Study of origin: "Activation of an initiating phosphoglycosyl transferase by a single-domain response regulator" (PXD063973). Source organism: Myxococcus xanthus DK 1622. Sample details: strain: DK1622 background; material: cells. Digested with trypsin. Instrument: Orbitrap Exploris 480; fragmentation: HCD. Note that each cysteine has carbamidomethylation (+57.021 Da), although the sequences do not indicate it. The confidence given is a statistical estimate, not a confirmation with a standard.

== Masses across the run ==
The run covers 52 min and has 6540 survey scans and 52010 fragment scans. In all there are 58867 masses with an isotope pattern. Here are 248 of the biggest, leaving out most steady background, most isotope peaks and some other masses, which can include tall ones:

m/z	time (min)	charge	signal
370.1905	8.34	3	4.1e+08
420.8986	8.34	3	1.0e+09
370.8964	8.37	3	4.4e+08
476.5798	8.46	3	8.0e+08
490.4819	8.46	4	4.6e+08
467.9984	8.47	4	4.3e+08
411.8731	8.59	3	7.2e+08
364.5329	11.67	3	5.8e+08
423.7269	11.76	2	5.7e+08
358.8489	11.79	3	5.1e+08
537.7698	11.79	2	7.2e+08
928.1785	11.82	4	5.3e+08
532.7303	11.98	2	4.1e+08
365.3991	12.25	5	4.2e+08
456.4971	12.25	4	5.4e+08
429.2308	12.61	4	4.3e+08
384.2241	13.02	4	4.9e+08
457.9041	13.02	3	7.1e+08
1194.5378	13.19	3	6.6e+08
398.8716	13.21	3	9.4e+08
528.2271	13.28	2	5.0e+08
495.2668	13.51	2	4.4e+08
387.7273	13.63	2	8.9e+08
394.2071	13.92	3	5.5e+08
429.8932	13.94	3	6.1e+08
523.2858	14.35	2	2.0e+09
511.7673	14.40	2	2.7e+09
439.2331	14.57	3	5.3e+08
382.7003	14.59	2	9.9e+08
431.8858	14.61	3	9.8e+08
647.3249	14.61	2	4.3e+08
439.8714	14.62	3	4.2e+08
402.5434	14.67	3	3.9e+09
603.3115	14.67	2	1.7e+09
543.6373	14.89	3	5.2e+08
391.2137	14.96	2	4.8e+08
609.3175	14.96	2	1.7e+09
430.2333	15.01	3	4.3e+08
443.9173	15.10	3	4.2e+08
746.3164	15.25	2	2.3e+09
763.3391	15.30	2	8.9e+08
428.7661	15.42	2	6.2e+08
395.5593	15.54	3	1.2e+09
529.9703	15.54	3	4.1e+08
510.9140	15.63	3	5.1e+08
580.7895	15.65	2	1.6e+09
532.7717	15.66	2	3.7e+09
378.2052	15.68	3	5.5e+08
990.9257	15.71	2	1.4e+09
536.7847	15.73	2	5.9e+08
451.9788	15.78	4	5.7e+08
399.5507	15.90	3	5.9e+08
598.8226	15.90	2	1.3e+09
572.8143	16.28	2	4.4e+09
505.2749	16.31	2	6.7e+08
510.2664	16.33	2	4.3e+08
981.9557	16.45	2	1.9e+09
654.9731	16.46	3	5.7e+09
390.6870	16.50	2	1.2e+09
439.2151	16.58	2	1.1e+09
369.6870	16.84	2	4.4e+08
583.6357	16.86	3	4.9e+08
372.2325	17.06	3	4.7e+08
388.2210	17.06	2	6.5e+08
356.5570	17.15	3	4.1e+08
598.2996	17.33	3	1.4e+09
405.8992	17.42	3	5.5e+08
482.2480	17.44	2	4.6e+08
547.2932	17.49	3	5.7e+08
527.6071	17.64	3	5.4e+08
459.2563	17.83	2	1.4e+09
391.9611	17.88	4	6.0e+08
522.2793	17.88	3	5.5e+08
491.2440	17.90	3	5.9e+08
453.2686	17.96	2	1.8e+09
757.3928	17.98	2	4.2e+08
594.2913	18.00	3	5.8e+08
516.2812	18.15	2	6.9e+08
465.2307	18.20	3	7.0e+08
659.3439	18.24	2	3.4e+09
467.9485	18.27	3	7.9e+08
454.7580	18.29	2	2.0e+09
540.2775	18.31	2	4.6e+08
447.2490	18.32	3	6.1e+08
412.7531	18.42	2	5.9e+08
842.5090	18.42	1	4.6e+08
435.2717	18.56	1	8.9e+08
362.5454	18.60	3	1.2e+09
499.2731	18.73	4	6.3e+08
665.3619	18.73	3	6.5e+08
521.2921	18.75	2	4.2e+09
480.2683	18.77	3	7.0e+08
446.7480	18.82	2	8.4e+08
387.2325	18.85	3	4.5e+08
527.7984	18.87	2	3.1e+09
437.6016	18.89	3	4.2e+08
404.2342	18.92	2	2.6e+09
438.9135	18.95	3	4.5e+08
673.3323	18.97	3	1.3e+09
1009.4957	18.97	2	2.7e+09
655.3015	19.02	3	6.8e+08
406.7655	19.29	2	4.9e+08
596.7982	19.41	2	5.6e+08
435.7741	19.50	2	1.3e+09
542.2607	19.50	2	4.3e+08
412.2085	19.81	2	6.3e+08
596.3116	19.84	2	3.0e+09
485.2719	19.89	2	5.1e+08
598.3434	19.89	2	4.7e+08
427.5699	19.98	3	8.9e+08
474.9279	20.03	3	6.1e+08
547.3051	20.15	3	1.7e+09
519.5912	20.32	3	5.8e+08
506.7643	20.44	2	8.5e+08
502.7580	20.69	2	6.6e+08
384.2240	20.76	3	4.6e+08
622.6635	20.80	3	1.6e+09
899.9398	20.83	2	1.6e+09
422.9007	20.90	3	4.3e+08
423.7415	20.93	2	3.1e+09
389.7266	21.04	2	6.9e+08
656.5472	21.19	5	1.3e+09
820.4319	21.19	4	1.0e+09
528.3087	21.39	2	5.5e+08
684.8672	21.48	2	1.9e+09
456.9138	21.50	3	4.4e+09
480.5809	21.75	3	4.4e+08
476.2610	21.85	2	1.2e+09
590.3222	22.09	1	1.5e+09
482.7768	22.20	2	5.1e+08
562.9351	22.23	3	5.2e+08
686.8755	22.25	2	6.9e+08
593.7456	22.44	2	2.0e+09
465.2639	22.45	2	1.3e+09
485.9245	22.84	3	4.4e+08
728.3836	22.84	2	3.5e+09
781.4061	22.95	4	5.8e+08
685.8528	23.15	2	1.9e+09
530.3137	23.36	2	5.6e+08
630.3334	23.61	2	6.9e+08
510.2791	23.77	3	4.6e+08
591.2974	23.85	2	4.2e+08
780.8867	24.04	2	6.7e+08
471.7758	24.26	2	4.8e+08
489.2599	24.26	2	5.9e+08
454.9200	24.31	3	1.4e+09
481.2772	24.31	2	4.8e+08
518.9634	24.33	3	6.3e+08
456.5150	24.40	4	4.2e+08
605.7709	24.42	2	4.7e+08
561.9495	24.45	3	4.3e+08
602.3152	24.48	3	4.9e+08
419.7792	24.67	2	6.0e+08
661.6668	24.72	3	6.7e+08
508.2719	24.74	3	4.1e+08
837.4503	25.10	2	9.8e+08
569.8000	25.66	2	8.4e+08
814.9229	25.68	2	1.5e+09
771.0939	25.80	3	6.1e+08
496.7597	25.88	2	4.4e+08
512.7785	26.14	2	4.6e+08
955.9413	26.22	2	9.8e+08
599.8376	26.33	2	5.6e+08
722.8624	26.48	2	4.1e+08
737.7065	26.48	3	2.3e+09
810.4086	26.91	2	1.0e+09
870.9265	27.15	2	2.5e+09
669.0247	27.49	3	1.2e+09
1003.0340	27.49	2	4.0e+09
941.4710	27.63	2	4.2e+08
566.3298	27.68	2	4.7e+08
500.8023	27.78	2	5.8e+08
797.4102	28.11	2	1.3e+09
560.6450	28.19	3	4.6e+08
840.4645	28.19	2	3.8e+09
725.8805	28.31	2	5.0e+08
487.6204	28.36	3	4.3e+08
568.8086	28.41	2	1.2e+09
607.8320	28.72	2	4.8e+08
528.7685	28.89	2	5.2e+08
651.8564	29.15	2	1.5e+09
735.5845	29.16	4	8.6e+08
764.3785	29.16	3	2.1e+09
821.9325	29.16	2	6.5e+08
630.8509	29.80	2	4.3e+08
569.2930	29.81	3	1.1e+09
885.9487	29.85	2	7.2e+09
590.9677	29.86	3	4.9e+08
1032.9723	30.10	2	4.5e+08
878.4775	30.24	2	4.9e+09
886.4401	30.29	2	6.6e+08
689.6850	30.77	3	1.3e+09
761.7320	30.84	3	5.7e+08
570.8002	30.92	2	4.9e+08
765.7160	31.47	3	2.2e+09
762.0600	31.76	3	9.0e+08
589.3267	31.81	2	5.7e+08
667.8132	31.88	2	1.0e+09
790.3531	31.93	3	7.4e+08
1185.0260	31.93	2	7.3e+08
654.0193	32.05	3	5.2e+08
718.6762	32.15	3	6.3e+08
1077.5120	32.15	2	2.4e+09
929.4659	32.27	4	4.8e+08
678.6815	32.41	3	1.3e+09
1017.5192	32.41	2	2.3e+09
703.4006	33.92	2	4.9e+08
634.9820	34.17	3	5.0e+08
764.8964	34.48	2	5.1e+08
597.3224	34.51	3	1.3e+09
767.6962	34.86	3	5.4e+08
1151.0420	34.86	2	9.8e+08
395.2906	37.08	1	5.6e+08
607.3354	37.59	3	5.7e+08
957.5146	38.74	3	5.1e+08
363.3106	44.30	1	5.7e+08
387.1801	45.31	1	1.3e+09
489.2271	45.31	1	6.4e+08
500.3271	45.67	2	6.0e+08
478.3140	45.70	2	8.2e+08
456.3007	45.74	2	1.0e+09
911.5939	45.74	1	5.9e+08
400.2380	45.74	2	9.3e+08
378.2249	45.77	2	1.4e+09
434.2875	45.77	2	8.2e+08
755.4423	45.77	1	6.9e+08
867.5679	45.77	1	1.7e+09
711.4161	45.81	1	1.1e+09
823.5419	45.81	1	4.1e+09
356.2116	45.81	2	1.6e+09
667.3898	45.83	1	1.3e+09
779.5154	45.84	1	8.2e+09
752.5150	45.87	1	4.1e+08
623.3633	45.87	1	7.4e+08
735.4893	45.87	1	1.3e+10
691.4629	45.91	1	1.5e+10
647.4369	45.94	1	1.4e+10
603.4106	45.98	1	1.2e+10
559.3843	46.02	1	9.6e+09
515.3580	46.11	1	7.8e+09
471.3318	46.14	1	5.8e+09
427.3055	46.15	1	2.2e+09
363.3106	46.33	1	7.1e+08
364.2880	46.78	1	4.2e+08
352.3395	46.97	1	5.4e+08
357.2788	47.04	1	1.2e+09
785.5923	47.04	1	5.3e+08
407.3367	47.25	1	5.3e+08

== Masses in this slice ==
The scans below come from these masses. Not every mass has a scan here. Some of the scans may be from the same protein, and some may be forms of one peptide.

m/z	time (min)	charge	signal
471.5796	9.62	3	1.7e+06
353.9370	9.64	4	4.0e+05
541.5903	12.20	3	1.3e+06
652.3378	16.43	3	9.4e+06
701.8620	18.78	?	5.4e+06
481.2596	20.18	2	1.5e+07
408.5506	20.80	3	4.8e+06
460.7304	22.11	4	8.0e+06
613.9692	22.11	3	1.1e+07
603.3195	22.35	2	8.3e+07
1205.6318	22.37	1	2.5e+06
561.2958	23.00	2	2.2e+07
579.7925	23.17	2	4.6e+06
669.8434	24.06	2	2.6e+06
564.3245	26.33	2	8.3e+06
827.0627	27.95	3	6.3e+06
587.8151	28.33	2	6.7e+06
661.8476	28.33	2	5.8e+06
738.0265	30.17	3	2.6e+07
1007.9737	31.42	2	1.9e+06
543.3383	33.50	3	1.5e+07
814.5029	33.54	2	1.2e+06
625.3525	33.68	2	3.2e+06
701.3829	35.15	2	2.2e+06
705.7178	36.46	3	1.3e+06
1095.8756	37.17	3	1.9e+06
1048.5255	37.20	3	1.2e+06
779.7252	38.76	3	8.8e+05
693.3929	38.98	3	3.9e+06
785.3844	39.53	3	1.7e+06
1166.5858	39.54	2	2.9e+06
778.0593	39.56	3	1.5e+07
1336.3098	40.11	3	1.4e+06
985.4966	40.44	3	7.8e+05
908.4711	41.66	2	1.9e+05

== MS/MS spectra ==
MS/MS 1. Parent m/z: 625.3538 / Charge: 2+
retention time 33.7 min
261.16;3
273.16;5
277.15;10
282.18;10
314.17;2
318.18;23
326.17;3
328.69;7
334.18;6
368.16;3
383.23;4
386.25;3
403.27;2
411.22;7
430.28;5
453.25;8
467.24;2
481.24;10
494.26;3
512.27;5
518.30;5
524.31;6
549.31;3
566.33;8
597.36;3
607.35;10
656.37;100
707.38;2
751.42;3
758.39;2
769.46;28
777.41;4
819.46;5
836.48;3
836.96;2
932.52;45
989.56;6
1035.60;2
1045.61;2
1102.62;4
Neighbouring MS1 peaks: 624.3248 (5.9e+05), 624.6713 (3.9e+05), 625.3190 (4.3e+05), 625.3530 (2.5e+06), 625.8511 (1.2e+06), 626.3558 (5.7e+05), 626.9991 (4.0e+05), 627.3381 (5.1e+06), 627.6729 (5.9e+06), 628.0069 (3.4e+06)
Peak identities:
y6 656.37
y8 932.52
y7 769.46
b3 318.18
internal-IY 277.15
b4 481.24
a4 453.25
y6++ 328.69
internal-LPEA 411.22
internal-GIY 334.18
y4 430.28
y10 1102.62
y9 1045.61
Assignment: FGIYLPEAALR
Confidence: probable, 90%
From: S-formylglutathione hydrolase (fghA, Q1CWL7)

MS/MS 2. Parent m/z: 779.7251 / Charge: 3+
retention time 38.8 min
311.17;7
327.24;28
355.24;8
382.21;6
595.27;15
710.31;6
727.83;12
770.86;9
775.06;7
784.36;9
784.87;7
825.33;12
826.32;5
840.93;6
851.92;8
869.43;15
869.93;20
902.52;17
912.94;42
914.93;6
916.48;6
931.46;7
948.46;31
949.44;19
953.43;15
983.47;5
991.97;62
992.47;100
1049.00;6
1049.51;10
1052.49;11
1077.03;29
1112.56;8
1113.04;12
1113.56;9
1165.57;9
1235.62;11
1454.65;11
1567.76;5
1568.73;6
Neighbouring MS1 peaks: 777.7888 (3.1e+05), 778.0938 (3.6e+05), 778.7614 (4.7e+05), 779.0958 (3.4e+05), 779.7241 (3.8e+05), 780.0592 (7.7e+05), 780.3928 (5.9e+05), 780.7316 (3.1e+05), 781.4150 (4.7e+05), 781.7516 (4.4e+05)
Peak identities:
y18++ M+1 992.47
y18++ 991.97
y16++ 912.94
y17++ 948.46
y20++ 1077.03
a4 327.24
y15++ M+1 869.93
y8 953.43
y5 595.27
y15++ 869.43
y7 825.33
y12++ 727.83
y9 1052.49
y12 1454.65
y13++ 784.36
y10 1165.57
y21++ 1112.56
b4 355.24
y6 710.31
y18-NH3++ 983.47
Assignment: LAGLSASGILCELVKDDGTMMR
Confidence: secure, 99%
From: 3,4-dihydroxy-2-butanone 4-phosphate synthase (ribBA, Q1D6W6)

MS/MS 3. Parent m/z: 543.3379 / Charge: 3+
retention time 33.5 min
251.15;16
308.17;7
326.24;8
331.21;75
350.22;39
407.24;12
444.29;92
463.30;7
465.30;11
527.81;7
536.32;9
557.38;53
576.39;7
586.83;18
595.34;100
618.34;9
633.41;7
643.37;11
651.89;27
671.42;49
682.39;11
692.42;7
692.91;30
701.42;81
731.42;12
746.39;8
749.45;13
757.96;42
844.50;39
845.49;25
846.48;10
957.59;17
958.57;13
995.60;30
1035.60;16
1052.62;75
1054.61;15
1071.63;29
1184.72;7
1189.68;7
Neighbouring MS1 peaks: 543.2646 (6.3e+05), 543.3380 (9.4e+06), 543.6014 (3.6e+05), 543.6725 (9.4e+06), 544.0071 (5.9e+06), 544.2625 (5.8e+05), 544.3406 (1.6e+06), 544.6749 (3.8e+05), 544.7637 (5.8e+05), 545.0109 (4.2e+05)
Peak identities:
y11++ 595.34
y4 444.29
y13++ 701.42
y3 331.21
y10 1052.62
y5 557.38
y6 671.42
y14++ 757.96
internal-VLH 350.22
b8 844.50
y13-NH3++ 692.91
y9 995.60
b10 1071.63
y12++ 651.89
y11-NH3++ 586.83
b9 957.59
internal-LH 251.15
y10-NH3 1035.60
b10-NH3 1054.61
y14-NH3++ 749.45
internal-VLHG 407.24
y12-NH3++ 643.37
b10++ 536.32
b3 326.24
internal-LVLH 463.30
b10-NH3++ 527.81
b11 1184.72
y11 1189.68
b5 576.39
internal-LHG 308.17
b6 633.41
Assignment: LLVLHGPNLNLLGVR
Confidence: secure, 99%
From: 3-dehydroquinate dehydratase (MXAN_1400, Q1DCG6)

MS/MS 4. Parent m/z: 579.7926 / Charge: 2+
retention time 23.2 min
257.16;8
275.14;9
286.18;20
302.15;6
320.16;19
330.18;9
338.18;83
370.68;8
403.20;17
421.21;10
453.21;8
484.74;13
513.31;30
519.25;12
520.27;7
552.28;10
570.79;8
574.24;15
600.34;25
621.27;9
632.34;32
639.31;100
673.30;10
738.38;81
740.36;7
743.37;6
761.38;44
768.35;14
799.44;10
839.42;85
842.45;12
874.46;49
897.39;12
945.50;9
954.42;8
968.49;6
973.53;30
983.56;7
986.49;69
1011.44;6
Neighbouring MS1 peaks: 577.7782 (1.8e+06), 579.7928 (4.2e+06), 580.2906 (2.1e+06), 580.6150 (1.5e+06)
Peak identities:
y5 639.31
y7 839.42
y2 338.18
y6 738.38
y8 986.49
internal-VSV 286.18
b3 320.16
b4-H2O 403.20
y8-H2O++ 484.74
y4 552.28
b4 421.21
y3 453.21
precursor-H2O++ 570.79
y8-H2O 968.49
b3-H2O 302.15
Assignment: TAFTVSVDYR
Confidence: secure, 99%
From: 3,4-dihydroxy-2-butanone 4-phosphate synthase (ribBA, Q1D6W6)

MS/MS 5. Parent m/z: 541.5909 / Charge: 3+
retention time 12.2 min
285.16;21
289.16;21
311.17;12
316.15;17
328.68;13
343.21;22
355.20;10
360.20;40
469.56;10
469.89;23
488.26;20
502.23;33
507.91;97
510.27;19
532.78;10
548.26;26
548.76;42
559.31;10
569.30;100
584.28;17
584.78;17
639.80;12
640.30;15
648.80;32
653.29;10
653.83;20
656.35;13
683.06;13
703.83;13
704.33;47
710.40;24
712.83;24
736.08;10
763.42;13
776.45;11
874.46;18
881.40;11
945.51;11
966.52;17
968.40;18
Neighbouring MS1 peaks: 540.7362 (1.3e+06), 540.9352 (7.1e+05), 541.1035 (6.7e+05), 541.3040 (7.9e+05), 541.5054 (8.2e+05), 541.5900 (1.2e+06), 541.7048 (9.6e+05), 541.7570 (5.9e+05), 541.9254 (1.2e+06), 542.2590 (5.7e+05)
Peak identities:
y5 569.30
y13+++ 507.91
y9-NH3++ 502.23
y11++ 648.80
y12++ 712.83
y3 343.21
y5++ 285.16
y10++ M+1 584.78
y10++ 584.28
Assignment: TPQEFQEGHPEPAR
Confidence: probable, 90%
From: Rhodanese domain protein (MXAN_0199, Q1DFU2)

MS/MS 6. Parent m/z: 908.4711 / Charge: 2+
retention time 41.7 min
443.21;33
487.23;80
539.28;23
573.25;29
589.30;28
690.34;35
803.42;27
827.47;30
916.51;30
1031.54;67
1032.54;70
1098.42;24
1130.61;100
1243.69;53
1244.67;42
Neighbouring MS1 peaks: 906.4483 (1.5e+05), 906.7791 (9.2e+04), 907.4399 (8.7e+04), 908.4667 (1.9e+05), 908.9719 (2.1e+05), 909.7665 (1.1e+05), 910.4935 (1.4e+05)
Peak identities:
y10 1130.61
y9 M+1 1032.54
y9 1031.54
y11 1243.69
y6 690.34
y8 916.51
b5 573.25
y5 589.30
y7 803.42
Assignment: LSDEQLVDLLTRLDEG
Confidence: probable, 90%
From: 3-dehydroquinate dehydratase (MXAN_1400, Q1DCG6)

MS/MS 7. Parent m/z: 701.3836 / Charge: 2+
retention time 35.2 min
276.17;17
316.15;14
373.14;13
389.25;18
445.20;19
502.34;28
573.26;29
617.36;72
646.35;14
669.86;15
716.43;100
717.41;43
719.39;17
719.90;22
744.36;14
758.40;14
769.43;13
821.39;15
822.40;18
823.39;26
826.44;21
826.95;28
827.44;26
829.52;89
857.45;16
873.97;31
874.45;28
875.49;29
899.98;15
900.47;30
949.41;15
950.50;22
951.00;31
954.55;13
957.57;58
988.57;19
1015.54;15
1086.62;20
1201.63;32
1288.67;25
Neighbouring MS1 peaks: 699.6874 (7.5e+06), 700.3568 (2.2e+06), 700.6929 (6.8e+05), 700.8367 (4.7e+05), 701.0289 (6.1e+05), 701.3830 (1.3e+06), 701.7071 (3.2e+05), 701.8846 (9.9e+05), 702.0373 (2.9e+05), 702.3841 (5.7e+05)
Compared with scan 6, this peptide measures about 414.17 Da lighter. Recurring here: scan 6's b5. Shifted by that mass: scan 6's y6 to 276.17 (y2 here), y7 to 389.25 (y3 here), y8 to 502.34 (y4 here), y9 to 617.36 (y5 here), y10 to 716.43 (y6 here).
Peak identities:
y6 716.43
y7 829.52
y5 617.36
y8 957.57
y10 1201.63
b5 573.26
y4 502.34
y11 1288.67
y9 1086.62
b4 445.20
y3 389.25
y2 276.17
b3 316.15
internal-DEQ 373.14
Assignment: LSDEQLVDLLTR
Confidence: secure, 99%
From: 3-dehydroquinate dehydratase (MXAN_1400, Q1DCG6)

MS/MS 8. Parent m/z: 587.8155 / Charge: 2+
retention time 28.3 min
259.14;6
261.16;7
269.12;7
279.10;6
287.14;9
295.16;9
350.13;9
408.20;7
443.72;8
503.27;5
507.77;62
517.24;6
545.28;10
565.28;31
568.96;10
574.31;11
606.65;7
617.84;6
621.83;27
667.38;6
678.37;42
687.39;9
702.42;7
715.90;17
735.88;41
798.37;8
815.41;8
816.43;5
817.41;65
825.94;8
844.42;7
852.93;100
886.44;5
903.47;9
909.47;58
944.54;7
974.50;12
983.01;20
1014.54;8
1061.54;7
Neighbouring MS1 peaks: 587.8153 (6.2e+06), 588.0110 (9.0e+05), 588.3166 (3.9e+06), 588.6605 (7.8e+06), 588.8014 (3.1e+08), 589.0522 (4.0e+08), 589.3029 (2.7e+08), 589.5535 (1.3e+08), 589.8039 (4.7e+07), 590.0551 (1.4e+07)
Peak identities:
y9 974.50
y5 574.31
y8 903.47
y6 687.39
y8-NH3++ 443.72
y10 1061.54
y4 503.27
y8-NH3 886.44
y7 816.43
Assignment: LSASELAAWAR
Confidence: probable, 90%
From: 3-dehydroquinate dehydratase (MXAN_1400, Q1DCG6)

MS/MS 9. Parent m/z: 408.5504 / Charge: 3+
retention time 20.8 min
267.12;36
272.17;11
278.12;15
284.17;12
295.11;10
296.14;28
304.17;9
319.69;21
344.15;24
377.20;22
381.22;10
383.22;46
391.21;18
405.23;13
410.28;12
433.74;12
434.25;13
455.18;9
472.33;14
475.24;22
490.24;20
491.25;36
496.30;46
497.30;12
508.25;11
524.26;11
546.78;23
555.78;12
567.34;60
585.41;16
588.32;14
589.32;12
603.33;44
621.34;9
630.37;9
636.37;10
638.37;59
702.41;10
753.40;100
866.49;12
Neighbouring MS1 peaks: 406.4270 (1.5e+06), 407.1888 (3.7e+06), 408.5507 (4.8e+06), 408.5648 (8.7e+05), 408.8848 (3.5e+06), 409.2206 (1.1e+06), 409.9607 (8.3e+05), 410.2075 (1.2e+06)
Peak identities:
y7 753.40
y5 567.34
y6 638.37
y4 496.30
y3 383.22
y9++ 491.25
internal-DLD 344.15
y10-H2O++ 546.78
y7++ 377.20
y6++ 319.69
y5++ 284.17
y8 866.49
y10++ 555.78
y8++ 433.74
Assignment: LEDLDAALHAR
Confidence: secure, 99%
From: 3-dehydroquinate dehydratase (MXAN_1400, Q1DCG6)

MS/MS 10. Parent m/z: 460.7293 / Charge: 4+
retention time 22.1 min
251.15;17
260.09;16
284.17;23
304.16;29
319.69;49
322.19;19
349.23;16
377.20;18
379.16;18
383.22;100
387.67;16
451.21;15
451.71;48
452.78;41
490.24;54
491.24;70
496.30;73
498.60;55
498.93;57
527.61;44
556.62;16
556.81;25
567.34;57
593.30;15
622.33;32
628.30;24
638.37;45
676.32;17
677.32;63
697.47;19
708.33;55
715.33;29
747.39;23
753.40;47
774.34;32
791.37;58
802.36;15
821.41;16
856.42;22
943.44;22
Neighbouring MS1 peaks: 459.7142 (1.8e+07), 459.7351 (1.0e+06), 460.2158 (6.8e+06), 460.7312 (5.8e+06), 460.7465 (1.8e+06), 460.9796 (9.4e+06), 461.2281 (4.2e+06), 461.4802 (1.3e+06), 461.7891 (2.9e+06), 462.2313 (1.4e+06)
Compared with scan 9, this peptide measures about 616.26 Da heavier. Shared peaks include that scan's y3, y4, y5, y5++, y6, y6++, y7 and y7++.
Peak identities:
y3 383.22
y4 496.30
y5 567.34
y14+++ M+1 498.93
y14+++ 498.60
y6++ 319.69
y7 753.40
y6 638.37
y15+++ 527.61
y14++ 747.39
y5++ 284.17
internal-ALH 322.19
y7++ 377.20
internal-LH 251.15
y16+++ 556.62
b3 260.09
Assignment: DGSSGGRLEDLDAALHAR
Confidence: probable, 90%
From: 3-dehydroquinate dehydratase (MXAN_1400, Q1DCG6)

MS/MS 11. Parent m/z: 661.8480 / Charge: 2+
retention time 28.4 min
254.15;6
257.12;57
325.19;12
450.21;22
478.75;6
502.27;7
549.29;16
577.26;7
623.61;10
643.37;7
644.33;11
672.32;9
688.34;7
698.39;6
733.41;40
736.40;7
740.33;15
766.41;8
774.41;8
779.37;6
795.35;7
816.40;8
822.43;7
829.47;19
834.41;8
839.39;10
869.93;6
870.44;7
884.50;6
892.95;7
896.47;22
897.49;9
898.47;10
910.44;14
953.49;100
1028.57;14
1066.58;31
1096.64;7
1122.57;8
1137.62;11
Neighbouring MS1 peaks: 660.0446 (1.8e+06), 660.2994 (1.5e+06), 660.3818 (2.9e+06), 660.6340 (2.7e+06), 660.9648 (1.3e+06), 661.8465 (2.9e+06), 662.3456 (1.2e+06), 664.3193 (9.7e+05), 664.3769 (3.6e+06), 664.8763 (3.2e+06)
Peak identities:
y9 953.49
b3 257.12
y7 733.41
y10 1066.58
y8 896.47
y4 450.21
y5 549.29
y11 1137.62
b8 774.41
Assignment: ANALGYALVGSMR
Confidence: secure, 99%
From: MotA/TolQ/ExbB proton channel family protein (MXAN_6483, Q1CYB8)

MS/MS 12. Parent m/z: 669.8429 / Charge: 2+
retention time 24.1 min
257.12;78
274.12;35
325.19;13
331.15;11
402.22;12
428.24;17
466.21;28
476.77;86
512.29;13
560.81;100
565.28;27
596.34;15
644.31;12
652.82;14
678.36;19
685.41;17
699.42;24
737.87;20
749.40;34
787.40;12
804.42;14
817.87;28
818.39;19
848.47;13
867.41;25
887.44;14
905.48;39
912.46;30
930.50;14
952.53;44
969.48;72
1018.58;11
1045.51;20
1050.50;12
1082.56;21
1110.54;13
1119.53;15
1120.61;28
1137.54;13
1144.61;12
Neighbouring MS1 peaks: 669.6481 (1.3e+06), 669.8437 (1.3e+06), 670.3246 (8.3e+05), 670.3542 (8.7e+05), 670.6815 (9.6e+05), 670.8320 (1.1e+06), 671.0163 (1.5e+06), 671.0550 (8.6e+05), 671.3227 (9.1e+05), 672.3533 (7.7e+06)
Against scan 11, this peptide measures about 15.99 Da heavier. Recurring here: scan 11's b3. Moved by the same mass: scan 11's y4 to 466.21, y5 to 565.28, y7 to 749.40, y8 to 912.46, y9 to 969.48.
Peak identities:
b3 257.12
y9 969.48
y9-CH4SO 905.48
y7 749.40
y8 912.46
y4 466.21
y5 565.28
y10 1082.56
y6 678.36
b10 930.50
y8-CH4SO 848.47
b7-NH3 644.31
Assignment: ANALGYALVGSM(ox)R
Confidence: secure, 99%
From: MotA/TolQ/ExbB proton channel family protein (MXAN_6483, Q1CYB8)

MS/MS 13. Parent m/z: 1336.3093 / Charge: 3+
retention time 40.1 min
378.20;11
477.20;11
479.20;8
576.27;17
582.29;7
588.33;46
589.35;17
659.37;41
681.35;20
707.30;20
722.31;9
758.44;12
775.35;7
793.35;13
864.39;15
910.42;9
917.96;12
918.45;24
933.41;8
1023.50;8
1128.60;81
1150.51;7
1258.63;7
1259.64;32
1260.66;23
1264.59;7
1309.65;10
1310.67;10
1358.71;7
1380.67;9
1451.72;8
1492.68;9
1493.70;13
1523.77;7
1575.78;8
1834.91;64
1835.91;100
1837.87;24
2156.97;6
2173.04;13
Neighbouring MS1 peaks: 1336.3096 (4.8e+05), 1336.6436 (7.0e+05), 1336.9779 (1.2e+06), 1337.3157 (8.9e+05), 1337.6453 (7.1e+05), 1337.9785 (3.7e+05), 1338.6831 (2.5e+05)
Peak identities:
y17 M+1 1835.91
y11 1128.60
y17 1834.91
y6 588.33
y7 659.37
y12 1259.64
y17++ M+1 918.45
internal-PELQNV 681.35
internal-PYSEV 576.27
b8 864.39
b14 M+1 1493.70
b20 2173.04
b7 793.35
y17++ 917.96
y8 758.44
internal-PYSE 477.20
y4 378.20
b6 722.31
b14 1492.68
b9-H2O 933.41
b3 479.20
y13 1358.71
internal-PELQN 582.29
b11 1150.51
b7-H2O 775.35
Assignment: YEWTAAAASAQLDNPELQNVPYSEVMPSWVAPLSSGK
Confidence: probable, 90%
From: GAF domain protein (MXAN_2370, Q1D9T3)

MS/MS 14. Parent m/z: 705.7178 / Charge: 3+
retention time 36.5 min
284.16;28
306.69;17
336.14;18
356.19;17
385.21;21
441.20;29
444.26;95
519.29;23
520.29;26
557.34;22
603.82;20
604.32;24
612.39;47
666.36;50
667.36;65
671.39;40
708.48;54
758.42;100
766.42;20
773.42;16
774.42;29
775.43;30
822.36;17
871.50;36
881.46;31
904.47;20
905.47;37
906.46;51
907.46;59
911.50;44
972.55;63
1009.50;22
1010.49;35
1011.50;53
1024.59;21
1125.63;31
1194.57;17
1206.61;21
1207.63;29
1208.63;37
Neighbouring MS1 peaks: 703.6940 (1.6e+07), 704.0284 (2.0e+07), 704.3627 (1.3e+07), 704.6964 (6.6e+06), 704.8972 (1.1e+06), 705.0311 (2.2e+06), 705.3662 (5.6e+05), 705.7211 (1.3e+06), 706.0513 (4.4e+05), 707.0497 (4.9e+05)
Peak identities:
y7 758.42
y4 444.26
y9 972.55
b9-H2O 1011.50
y6 671.39
y8 871.50
y5 557.34
Assignment: ELLEESLQSLTLSNLPATR via the M+1 peak
Confidence: probable, 90%
From: 3-dehydroquinate dehydratase (MXAN_1400, Q1DCG6)

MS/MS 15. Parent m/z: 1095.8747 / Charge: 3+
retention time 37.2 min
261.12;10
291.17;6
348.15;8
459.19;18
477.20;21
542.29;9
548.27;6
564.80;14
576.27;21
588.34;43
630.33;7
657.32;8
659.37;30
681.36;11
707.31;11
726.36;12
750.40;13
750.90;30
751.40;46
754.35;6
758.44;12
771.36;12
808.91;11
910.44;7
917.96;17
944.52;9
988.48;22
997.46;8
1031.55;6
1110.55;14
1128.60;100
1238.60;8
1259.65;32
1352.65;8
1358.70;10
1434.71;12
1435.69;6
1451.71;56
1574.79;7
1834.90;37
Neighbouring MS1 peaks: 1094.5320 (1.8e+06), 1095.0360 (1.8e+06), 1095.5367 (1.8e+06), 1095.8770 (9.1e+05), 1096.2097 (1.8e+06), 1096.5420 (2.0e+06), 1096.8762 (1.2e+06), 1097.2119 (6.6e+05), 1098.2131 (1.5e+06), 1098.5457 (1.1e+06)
Compared with scan 13, this peptide measures about 721.30 Da lighter. Shared peaks include that scan's y6, y7, y8, y11, y12, y13, y17 and y17++. Shifted by that mass: that scan's b14 to 771.36 (b8 here), b20 to 1451.71 (b14 here).
Peak identities:
y11 1128.60
b14 1451.71
y6 588.34
y17 1834.90
y12 1259.65
y7 659.37
internal-PYSE 477.20
internal-PYSEV 576.27
y17++ 917.96
y11++ 564.80
b11 1110.55
y8 758.44
b8 771.36
internal-PYSEVM 707.31
internal-PELQNV 681.36
y13 1358.70
internal-PY 261.12
y9 944.52
b6 542.29
b13 1352.65
b7 657.32
b10 997.46
b12 1238.60
internal-PYS 348.15
y12++ 630.33
y15 1574.79
y10 1031.55
y3 291.17
b8-NH3 754.35
Assignment: AASAQLDNPELQNVPYSEVMPSWVAPLSSGK
Confidence: secure, 99%
From: GAF domain protein (MXAN_2370, Q1D9T3)

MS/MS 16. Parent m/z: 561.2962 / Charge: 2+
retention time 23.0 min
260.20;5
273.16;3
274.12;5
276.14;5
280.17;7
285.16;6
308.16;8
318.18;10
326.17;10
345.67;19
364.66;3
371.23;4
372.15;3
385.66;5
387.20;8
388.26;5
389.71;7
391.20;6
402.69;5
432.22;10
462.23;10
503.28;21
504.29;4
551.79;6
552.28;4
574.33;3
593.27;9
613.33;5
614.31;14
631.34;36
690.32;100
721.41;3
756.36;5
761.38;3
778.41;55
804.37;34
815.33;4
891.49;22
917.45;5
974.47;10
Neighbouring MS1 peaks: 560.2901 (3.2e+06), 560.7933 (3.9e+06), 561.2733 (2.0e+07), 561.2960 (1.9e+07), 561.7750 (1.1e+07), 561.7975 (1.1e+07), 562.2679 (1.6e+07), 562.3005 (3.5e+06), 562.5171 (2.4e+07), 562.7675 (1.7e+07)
Peak identities:
y6 778.41
y5 631.34
y7 891.49
y4 503.28
y5-NH3 614.31
b3-H2O 326.17
y6++ 389.71
y5-H2O 613.33
y3 388.26
y2 260.20
y3-NH3 371.23
internal-QDQ 372.15
y6-NH3 761.38
Assignment: ETLFQDQLK
Confidence: secure, 99%
From: Large ribosomal subunit protein uL29 (rpmC, Q1D767)
Probable co-eluting peptide: FGLNPMASER, charge 2, m/z 561.27; its peaks: b3 318.18, b4 432.22, y4 462.23, y5 593.27, y6 690.32, y7 804.37, y8 917.45, y9 974.47

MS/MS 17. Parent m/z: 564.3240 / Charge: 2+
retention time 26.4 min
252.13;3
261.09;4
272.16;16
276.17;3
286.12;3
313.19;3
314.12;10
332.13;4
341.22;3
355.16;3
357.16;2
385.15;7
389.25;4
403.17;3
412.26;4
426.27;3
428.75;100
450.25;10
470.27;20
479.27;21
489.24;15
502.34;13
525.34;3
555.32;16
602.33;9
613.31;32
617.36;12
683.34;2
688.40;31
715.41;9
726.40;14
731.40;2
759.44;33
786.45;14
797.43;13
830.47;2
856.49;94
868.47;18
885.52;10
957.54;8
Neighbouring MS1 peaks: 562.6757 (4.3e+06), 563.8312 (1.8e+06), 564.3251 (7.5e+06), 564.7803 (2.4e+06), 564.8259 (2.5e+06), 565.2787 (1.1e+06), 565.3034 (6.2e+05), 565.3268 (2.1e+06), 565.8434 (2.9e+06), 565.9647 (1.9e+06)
Peak identities:
y8++ 428.75
y8 856.49
y7 759.44
y6 688.40
y9++ 479.27
y9-H2O++ 470.27
b3 272.16
precursor-H2O++ 555.32
y4 502.34
y5 617.36
y9 957.54
y3 389.25
y2 276.17
internal-PAAD 355.16
Assignment: GLTPAADLLTR
Confidence: secure, 99%
From: 3-dehydroquinate dehydratase (MXAN_1400, Q1DCG6)
Probable co-eluting peptide: EMAAIYGAFR, charge 2, m/z 564.78; its peaks: b2 261.09, b3 332.13, b4 403.17, y4 450.25, y5 613.31, y6 726.40, y7 797.43, y8 868.47

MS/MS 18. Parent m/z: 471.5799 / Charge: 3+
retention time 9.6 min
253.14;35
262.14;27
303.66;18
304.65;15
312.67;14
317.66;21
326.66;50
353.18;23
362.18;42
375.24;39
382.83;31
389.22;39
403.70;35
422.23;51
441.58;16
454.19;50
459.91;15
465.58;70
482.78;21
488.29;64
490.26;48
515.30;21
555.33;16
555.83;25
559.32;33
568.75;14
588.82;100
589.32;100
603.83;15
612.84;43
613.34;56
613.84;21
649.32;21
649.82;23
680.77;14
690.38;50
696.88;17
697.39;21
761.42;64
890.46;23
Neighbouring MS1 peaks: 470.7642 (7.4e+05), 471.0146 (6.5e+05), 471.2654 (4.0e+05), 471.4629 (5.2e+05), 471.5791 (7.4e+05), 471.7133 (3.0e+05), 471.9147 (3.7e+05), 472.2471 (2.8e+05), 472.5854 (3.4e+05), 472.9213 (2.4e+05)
Peak identities:
precursor-H2O+++ 465.58
y7 761.42
b4 422.23
b6++ 326.66
y6 690.38
y4 490.26
y3 375.24
b5-H2O++ 253.14
b8-H2O++ 403.70
b5++ 262.14
y8 890.46
b7-H2O++ 353.18
b6-H2O++ 317.66
Assignment: RAGHTEATVDLSR
Confidence: secure, 99%
From: 3,4-dihydroxy-2-butanone 4-phosphate synthase (ribBA, Q1D6W6)

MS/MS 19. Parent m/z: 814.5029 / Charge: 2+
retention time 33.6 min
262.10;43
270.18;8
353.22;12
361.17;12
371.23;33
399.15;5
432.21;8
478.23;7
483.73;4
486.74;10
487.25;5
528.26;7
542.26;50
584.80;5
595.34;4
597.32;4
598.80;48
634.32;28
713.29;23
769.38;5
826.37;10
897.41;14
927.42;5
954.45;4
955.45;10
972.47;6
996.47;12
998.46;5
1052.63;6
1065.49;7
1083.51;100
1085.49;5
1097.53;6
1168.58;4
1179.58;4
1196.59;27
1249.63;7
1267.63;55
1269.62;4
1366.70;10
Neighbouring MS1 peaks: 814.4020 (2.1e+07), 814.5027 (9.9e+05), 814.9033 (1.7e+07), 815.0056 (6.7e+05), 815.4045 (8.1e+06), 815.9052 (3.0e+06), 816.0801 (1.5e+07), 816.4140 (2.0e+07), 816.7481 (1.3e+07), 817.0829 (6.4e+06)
Peak identities:
y10 1052.63
y11++ 595.34
Assignment: LLVLHGPNLNLLGVR
Confidence: uncertain, 60%
From: 3-dehydroquinate dehydratase (MXAN_1400, Q1DCG6), if the peptide is right
Probable co-eluting peptide: VGITPEGDWQIAVAGD, charge 2, m/z 814.40; its peaks: y3 262.10, b3 270.18, y4 361.17, b4 371.23, y5 432.21, b6 597.32, b8 769.38, b9 955.45, b10 1083.51, b11 1196.59, b12 1267.63, b13 1366.70

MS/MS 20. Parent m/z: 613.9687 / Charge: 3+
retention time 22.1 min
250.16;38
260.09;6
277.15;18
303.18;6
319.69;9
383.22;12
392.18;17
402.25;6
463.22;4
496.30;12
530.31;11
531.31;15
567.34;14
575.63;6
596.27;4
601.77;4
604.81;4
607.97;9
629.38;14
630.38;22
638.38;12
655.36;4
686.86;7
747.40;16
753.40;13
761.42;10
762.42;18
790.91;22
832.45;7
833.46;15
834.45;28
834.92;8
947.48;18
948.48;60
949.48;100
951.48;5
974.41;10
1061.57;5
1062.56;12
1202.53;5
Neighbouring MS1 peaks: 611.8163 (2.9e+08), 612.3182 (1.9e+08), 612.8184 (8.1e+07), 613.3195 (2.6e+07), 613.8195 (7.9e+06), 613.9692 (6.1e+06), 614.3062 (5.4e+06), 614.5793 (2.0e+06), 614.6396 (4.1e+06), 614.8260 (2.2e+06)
The same neutral mass as scan 10, in a different charge state and at about the same time. Shared peaks include scan 10's b3, y3, y4, y5, y6, y6++, y7 and y14++.
Peak identities:
y15++ 790.91
y14++ 747.40
y5 567.34
y7 753.40
y3 383.22
y6 638.38
y4 496.30
b10 974.41
precursor-H2O+++ 607.97
y6++ 319.69
b3 260.09
y17+++ 575.63
b12 1202.53
b12++ 601.77
Assignment: DGSSGGRLEDLDAALHAR
Confidence: probable, 90%
From: 3-dehydroquinate dehydratase (MXAN_1400, Q1DCG6)

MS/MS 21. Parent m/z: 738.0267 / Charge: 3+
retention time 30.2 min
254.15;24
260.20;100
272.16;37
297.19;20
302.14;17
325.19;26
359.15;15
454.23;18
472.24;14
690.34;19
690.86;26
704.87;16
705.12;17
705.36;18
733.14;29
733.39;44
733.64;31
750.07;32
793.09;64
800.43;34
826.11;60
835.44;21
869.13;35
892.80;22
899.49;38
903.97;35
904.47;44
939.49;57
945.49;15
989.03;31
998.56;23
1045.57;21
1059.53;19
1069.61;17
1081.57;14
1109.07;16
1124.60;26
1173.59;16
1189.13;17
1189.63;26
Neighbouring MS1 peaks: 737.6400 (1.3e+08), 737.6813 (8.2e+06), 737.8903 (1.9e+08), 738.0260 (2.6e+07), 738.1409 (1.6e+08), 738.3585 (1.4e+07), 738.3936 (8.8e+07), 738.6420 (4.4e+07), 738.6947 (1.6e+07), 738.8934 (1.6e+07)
Peak identities:
y5 690.34
Assignment: VYIFENATSPTGELLCNQR
Confidence: uncertain, 60%
From: GAF domain protein (MXAN_2370, Q1D9T3), if the peptide is right
Probable co-eluting peptide: LGTAEVESALVAHETVAEAAVVGRPDDLK, charge 4, m/z 737.64; its peaks: y2 260.20, b3 272.16, b5 472.24, y7 800.43, y8 899.49, y9 998.56, y10 1069.61

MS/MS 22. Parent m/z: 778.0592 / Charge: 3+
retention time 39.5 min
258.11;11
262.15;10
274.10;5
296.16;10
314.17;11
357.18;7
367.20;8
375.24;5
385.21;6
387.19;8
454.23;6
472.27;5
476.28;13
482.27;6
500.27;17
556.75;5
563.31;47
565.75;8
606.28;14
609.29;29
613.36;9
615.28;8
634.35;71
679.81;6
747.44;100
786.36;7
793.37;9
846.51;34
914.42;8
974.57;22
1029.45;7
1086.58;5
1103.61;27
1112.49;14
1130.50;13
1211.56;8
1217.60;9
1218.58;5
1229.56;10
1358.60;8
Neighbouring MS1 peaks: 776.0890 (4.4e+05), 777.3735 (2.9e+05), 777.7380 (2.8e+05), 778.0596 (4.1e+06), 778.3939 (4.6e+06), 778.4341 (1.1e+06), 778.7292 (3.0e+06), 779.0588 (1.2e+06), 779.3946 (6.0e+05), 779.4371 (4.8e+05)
Peak identities:
y7 747.44
y6 634.35
y5 563.31
y8 846.51
y10 1103.61
y9 974.57
b12-H2O 1112.49
y4 476.28
b12 1130.50
internal-EQ 258.11
b3 314.17
b13 1229.56
y2 262.15
b3-H2O 296.16
b14 1358.60
b4-H2O 367.20
internal-ADTV 387.19
b13-H2O 1211.56
b10 914.42
b11 1029.45
b8 786.36
internal-VEQ 357.18
b4 385.21
b5-H2O 454.23
y3 375.24
internal-SAD 274.10
y10-NH3 1086.58
Assignment: EALASADQGADTVEQVIASTLSR
Confidence: secure, 99%
From: MotA/TolQ/ExbB proton channel family protein (MXAN_6483, Q1CYB8)

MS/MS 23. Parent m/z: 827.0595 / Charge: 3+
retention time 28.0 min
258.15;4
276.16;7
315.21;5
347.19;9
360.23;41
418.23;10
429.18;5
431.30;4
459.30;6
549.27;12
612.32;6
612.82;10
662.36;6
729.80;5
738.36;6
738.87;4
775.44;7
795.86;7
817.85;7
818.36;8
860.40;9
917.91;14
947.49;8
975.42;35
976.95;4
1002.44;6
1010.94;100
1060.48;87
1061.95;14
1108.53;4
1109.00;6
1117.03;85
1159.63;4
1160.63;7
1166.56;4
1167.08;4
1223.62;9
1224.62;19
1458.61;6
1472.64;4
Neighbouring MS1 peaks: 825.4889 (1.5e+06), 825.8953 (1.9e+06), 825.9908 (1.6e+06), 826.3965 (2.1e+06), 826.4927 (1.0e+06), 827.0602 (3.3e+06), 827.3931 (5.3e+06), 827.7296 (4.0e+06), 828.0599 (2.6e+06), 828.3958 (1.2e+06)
Peak identities:
y18++ 1010.94
y19++ 1060.48
y20++ 1117.03
b3 360.23
y17++ 975.42
y16++ 917.91
y5 549.27
y4 418.23
y3 347.19
y15++ 860.40
y9 947.49
y14++ 795.86
y2 276.16
y7 775.44
y6 662.36
b4 459.30
y13++ 738.36
y18-NH3++ 1002.44
a4 431.30
y21++ 1166.56
y2-H2O 258.15
Assignment: FVIVADDEDRENEGDLIMAAEK
Confidence: secure, 99%
From: 3,4-dihydroxy-2-butanone 4-phosphate synthase (ribBA, Q1D6W6)

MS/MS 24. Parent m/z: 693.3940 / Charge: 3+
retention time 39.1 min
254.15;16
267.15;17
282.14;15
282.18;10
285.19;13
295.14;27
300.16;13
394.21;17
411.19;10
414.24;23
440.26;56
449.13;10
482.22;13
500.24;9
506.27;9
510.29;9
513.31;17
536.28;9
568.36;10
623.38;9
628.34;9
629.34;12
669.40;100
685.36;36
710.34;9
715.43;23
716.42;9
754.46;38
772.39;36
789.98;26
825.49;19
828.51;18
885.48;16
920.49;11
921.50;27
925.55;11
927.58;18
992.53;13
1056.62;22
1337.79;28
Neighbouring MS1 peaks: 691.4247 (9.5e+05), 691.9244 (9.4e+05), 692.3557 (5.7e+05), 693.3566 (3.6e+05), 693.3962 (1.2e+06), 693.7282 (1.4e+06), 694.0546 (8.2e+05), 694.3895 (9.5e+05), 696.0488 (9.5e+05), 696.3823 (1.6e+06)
Peak identities:
y12++ 669.40
y4 440.26
y14++ 754.46
y12 1337.79
y15++ 789.98
y6 715.43
y9 1056.62
y16++ 825.49
y8 927.58
y7 828.51
b3-H2O 282.14
b5-H2O 482.22
b3 300.16
y5 568.36
b4-H2O 411.19
internal-LPA 282.18
b5 500.24
internal-PAIEVL 623.38
internal-PAIEV 510.29
Assignment: EGLEAAGLPAIEVLFKPPAR
Confidence: secure, 99%
From: 3-dehydroquinate dehydratase (MXAN_1400, Q1DCG6)

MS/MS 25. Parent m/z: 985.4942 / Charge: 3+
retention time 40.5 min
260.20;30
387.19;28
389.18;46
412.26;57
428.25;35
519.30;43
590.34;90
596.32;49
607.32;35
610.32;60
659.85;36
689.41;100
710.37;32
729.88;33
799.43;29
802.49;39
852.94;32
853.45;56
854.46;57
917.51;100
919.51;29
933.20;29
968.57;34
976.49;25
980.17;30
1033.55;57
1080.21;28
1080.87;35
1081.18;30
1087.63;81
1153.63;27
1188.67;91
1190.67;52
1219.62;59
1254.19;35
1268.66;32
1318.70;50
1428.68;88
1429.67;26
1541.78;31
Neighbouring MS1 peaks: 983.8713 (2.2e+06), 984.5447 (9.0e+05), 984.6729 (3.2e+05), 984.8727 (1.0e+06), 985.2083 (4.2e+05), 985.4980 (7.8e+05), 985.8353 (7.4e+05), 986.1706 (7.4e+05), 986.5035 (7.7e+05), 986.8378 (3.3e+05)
Peak identities: no ion series assigned
Assignment: no reliable match

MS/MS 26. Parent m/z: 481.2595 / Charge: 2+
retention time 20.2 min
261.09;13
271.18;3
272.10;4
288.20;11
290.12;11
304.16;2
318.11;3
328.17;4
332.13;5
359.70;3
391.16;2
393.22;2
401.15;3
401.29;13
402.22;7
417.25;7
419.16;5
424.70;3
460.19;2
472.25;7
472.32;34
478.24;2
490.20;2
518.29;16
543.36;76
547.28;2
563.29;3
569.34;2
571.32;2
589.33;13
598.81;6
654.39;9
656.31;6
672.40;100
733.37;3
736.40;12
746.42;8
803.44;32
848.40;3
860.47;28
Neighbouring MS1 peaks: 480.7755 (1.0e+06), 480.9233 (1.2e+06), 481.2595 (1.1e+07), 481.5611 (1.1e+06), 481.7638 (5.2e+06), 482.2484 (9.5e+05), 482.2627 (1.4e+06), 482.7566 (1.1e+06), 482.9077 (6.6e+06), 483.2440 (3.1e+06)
Peak identities:
y6 672.40
y5 543.36
y4 472.32
y7 803.44
y8 860.47
internal-ME 261.09
y3 401.29
y2 288.20
b3 290.12
y6-H2O 654.39
precursor-H2O++ 472.25
y7++ 402.22
b7-H2O 656.31
internal-MEA 332.13
b4 419.16
b3-H2O 272.10
internal-GME 318.11
y2-NH3 271.18
b4-H2O 401.15
a4 391.16
y7-H2O++ 393.22
b5 490.20
Assignment: TGMEAAIIR
Confidence: secure, 99%
From: MotA/TolQ/ExbB proton channel family protein (MXAN_6483, Q1CYB8)

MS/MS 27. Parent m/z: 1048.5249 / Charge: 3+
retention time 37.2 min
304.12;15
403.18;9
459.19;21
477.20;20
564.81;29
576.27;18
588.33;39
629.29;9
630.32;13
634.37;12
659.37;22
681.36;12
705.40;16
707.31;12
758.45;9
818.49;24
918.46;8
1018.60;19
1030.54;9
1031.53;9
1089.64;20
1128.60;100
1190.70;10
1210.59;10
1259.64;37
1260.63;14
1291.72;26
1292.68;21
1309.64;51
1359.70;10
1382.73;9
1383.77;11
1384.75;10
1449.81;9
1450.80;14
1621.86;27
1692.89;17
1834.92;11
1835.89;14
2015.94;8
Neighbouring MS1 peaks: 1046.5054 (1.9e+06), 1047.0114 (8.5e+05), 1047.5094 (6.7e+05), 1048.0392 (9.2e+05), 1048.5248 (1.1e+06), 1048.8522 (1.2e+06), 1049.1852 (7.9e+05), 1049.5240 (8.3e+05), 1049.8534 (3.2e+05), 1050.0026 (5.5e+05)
Relative to scan 15, this peptide measures about 142.05 Da lighter. The peaks in common include that scan's y6, y7, y8, y11, y11++, y12, y12++ and y17. Shifted by that mass: scan 15's b13 to 1210.59 (b11 here), b14 to 1309.64 (b12 here).
Peak identities:
y11 1128.60
b12 1309.64
y6 588.33
y12 1259.64
y11++ 564.81
y7 659.37
internal-PYSE 477.20
y12++ 630.32
internal-PYSEVM 707.31
internal-PELQNV 681.36
y17 1834.92
b11 1210.59
y8 758.45
b6 629.29
b18 2015.94
Assignment: SAQLDNPELQNVPYSEVMPSWVAPLSSGK
Confidence: probable, 90%
From: GAF domain protein (MXAN_2370, Q1D9T3)

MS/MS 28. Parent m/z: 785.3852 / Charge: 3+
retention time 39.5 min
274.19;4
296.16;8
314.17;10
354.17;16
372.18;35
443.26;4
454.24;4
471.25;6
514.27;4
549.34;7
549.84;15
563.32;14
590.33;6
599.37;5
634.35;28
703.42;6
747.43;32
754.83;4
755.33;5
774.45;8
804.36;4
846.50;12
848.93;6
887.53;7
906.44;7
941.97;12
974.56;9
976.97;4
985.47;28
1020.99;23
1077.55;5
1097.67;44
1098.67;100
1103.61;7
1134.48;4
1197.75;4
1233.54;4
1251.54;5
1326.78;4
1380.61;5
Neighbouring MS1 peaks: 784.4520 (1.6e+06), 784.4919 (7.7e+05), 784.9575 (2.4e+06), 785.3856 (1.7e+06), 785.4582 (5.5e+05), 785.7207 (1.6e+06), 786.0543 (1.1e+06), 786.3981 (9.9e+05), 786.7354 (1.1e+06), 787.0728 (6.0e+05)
Compared with scan 22, this peptide measures about 21.98 Da heavier. Recurring here: scan 22's b3, y5, y6, y7, y8, y9 and y10. Shifted by that mass: that scan's b13 to 1251.54, b14 to 1380.61.
Peak identities:
y7 747.43
y6 634.35
y19++ 985.47
y20++ 1020.99
y5 563.32
y18++ 941.97
y8 846.50
b3 314.17
y9 974.56
b3-H2O 296.16
y17++ 906.44
y10 1103.61
y16++ 848.93
y21++ 1077.55
b13 1251.54
b14 1380.61
b5-H2O 454.24
y19-NH3++ 976.97
b13-H2O 1233.54
b12-H2O 1134.48
Assignment: EALASADQGADTVEQVIASTLSR and a sodium ion in place of a proton (+21.982 Da), position not fixed by the fragments
Confidence: probable, 90%
From: MotA/TolQ/ExbB proton channel family protein (MXAN_6483, Q1CYB8)

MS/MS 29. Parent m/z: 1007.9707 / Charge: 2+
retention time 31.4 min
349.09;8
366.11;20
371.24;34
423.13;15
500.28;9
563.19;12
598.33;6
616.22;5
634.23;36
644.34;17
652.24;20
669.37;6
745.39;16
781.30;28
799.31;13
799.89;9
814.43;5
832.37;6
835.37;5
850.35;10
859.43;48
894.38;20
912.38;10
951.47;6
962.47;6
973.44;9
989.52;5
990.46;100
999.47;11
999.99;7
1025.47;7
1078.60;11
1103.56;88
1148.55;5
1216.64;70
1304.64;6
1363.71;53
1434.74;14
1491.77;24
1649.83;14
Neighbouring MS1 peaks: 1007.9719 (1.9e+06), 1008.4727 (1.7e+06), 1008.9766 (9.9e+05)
Peak identities: no ion series assigned
Assignment: no confident match

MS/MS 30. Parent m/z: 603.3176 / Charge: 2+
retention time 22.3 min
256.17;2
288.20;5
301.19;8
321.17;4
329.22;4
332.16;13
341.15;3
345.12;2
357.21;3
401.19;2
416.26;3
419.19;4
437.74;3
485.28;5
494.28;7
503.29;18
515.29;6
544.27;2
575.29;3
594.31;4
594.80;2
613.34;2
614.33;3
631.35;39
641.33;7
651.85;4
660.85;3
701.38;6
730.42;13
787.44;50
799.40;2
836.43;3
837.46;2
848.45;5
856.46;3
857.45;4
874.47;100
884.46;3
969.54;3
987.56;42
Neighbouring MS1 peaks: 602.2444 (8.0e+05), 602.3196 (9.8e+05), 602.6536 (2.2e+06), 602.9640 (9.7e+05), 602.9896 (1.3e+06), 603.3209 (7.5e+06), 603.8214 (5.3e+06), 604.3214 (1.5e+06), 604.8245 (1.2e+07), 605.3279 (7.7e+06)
Peak identities:
y8 874.47
y7 787.44
y9 987.56
y5 631.35
y4 503.29
y6 730.42
b3 332.16
y9++ 494.28
y2 288.20
precursor-H2O++ 594.31
b4 419.19
y8-NH3 857.45
b6 575.29
y5-NH3 614.33
y3 416.26
y8++ 437.74
y8-H2O 856.46
internal-LSGV 357.21
y9-H2O 969.54
precursor-NH3++ 594.80
b4-H2O 401.19
y5-H2O 613.34
Assignment: SMLSGVQSQLR
Confidence: secure, 99%
From: GAF domain protein (MXAN_2370, Q1D9T3)

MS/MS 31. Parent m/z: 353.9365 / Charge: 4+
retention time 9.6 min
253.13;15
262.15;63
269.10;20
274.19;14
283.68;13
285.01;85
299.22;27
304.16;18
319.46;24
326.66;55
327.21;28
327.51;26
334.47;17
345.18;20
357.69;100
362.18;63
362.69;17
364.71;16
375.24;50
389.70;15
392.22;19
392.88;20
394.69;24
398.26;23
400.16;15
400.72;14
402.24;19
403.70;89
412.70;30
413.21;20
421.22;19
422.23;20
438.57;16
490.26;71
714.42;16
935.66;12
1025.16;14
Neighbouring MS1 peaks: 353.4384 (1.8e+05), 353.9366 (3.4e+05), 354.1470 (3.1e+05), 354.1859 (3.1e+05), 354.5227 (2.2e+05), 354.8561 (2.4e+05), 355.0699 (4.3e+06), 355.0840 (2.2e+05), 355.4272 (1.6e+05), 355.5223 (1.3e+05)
Same neutral mass as scan 18, at another charge and at about the same time. Shared peaks include that scan's b4, b6++, y3 and y4.
Peak identities:
b8-H2O++ 403.70
y4 490.26
b7++ 362.18
y2 262.15
b6++ 326.66
y3 375.24
b8++ 412.70
b4 422.23
b5-H2O++ 253.13
Assignment: RAGHTEATVDLSR
Confidence: secure, 99%
From: 3,4-dihydroxy-2-butanone 4-phosphate synthase (ribBA, Q1D6W6)

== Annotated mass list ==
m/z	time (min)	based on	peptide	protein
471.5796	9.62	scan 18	RAGHTEATVDLSR	ribBA
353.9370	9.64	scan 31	RAGHTEATVDLSR	ribBA
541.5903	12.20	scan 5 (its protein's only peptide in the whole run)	TPQEFQEGHPEPAR	Rhodanese domain protein (Q1DFU2) (rests on one peptide)
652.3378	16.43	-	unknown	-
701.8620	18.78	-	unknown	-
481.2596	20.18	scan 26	TGMEAAIIR	MotA/TolQ/ExbB proton channel family protein (Q1CYB8)
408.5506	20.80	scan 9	LEDLDAALHAR	3-dehydroquinate dehydratase (Q1DCG6)
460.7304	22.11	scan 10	DGSSGGRLEDLDAALHAR	3-dehydroquinate dehydratase (Q1DCG6)
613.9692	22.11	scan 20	DGSSGGRLEDLDAALHAR	3-dehydroquinate dehydratase (Q1DCG6)
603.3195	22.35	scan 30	SMLSGVQSQLR	GAF domain protein (Q1D9T3)
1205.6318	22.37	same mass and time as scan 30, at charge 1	SMLSGVQSQLR	GAF domain protein (Q1D9T3)
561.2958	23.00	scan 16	ETLFQDQLK	rpmC
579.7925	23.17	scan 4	TAFTVSVDYR	ribBA
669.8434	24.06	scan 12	ANALGYALVGSM(ox)R	MotA/TolQ/ExbB proton channel family protein (Q1CYB8)
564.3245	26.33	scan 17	GLTPAADLLTR	3-dehydroquinate dehydratase (Q1DCG6)
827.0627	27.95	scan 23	FVIVADDEDRENEGDLIMAAEK	ribBA
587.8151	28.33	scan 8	LSASELAAWAR	3-dehydroquinate dehydratase (Q1DCG6)
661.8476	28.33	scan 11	ANALGYALVGSMR	MotA/TolQ/ExbB proton channel family protein (Q1CYB8)
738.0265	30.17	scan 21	VYIFENATSPTGELLCNQR (uncertain)	GAF domain protein (Q1D9T3), if the peptide is right
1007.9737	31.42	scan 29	unknown	-
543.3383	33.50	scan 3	LLVLHGPNLNLLGVR	3-dehydroquinate dehydratase (Q1DCG6)
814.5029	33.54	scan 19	LLVLHGPNLNLLGVR (uncertain)	3-dehydroquinate dehydratase (Q1DCG6), if the peptide is right
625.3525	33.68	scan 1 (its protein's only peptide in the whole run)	FGIYLPEAALR	fghA (rests on one peptide)
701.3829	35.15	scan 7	LSDEQLVDLLTR	3-dehydroquinate dehydratase (Q1DCG6)
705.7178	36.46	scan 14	ELLEESLQSLTLSNLPATR via the M+1 peak	3-dehydroquinate dehydratase (Q1DCG6)
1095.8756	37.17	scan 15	AASAQLDNPELQNVPYSEVMPSWVAPLSSGK	GAF domain protein (Q1D9T3)
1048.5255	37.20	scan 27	SAQLDNPELQNVPYSEVMPSWVAPLSSGK	GAF domain protein (Q1D9T3)
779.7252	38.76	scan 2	LAGLSASGILCELVKDDGTMMR	ribBA
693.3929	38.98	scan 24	EGLEAAGLPAIEVLFKPPAR	3-dehydroquinate dehydratase (Q1DCG6)
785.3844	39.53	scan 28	EALASADQGADTVEQVIASTLSR plus a sodium ion in place of a proton (+21.982 Da), site not determined	MotA/TolQ/ExbB proton channel family protein (Q1CYB8)
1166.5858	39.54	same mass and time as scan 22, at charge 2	EALASADQGADTVEQVIASTLSR	MotA/TolQ/ExbB proton channel family protein (Q1CYB8)
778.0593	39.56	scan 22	EALASADQGADTVEQVIASTLSR	MotA/TolQ/ExbB proton channel family protein (Q1CYB8)
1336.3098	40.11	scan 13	YEWTAAAASAQLDNPELQNVPYSEVMPSWVAPLSSGK	GAF domain protein (Q1D9T3)
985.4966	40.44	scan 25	unknown	-
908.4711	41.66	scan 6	LSDEQLVDLLTRLDEG	3-dehydroquinate dehydratase (Q1DCG6)

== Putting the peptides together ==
- Scans 2, 4, 18, 23 and 31: 4 peptides of 3,4-dihydroxy-2-butanone 4-phosphate synthase (ribBA, Q1D6W6). These scans cover residues 22-43, 87-96 and 144-178 of its 373 residues.
- Scans 3, 6, 7, 8, 9, 10, 14, 17, 20 and 24: 9 peptides of 3-dehydroquinate dehydratase (MXAN_1400, Q1DCG6). These scans cover residues 3-35, 83-102, 220-230, 245-255 and 273-307 of its 307 residues. Scan 19 may belong here too.
- Scans 11, 12, 22, 26 and 28: 3 peptides of MotA/TolQ/ExbB proton channel family protein (MXAN_6483, Q1CYB8). These scans cover residues 86-117 and 210-222 of its 240 residues.
- Scans 13, 15, 27 and 30: 4 peptides of GAF domain protein (MXAN_2370, Q1D9T3). These scans cover residues 52-88 and 165-175 of its 186 residues. Scan 21 may belong here too.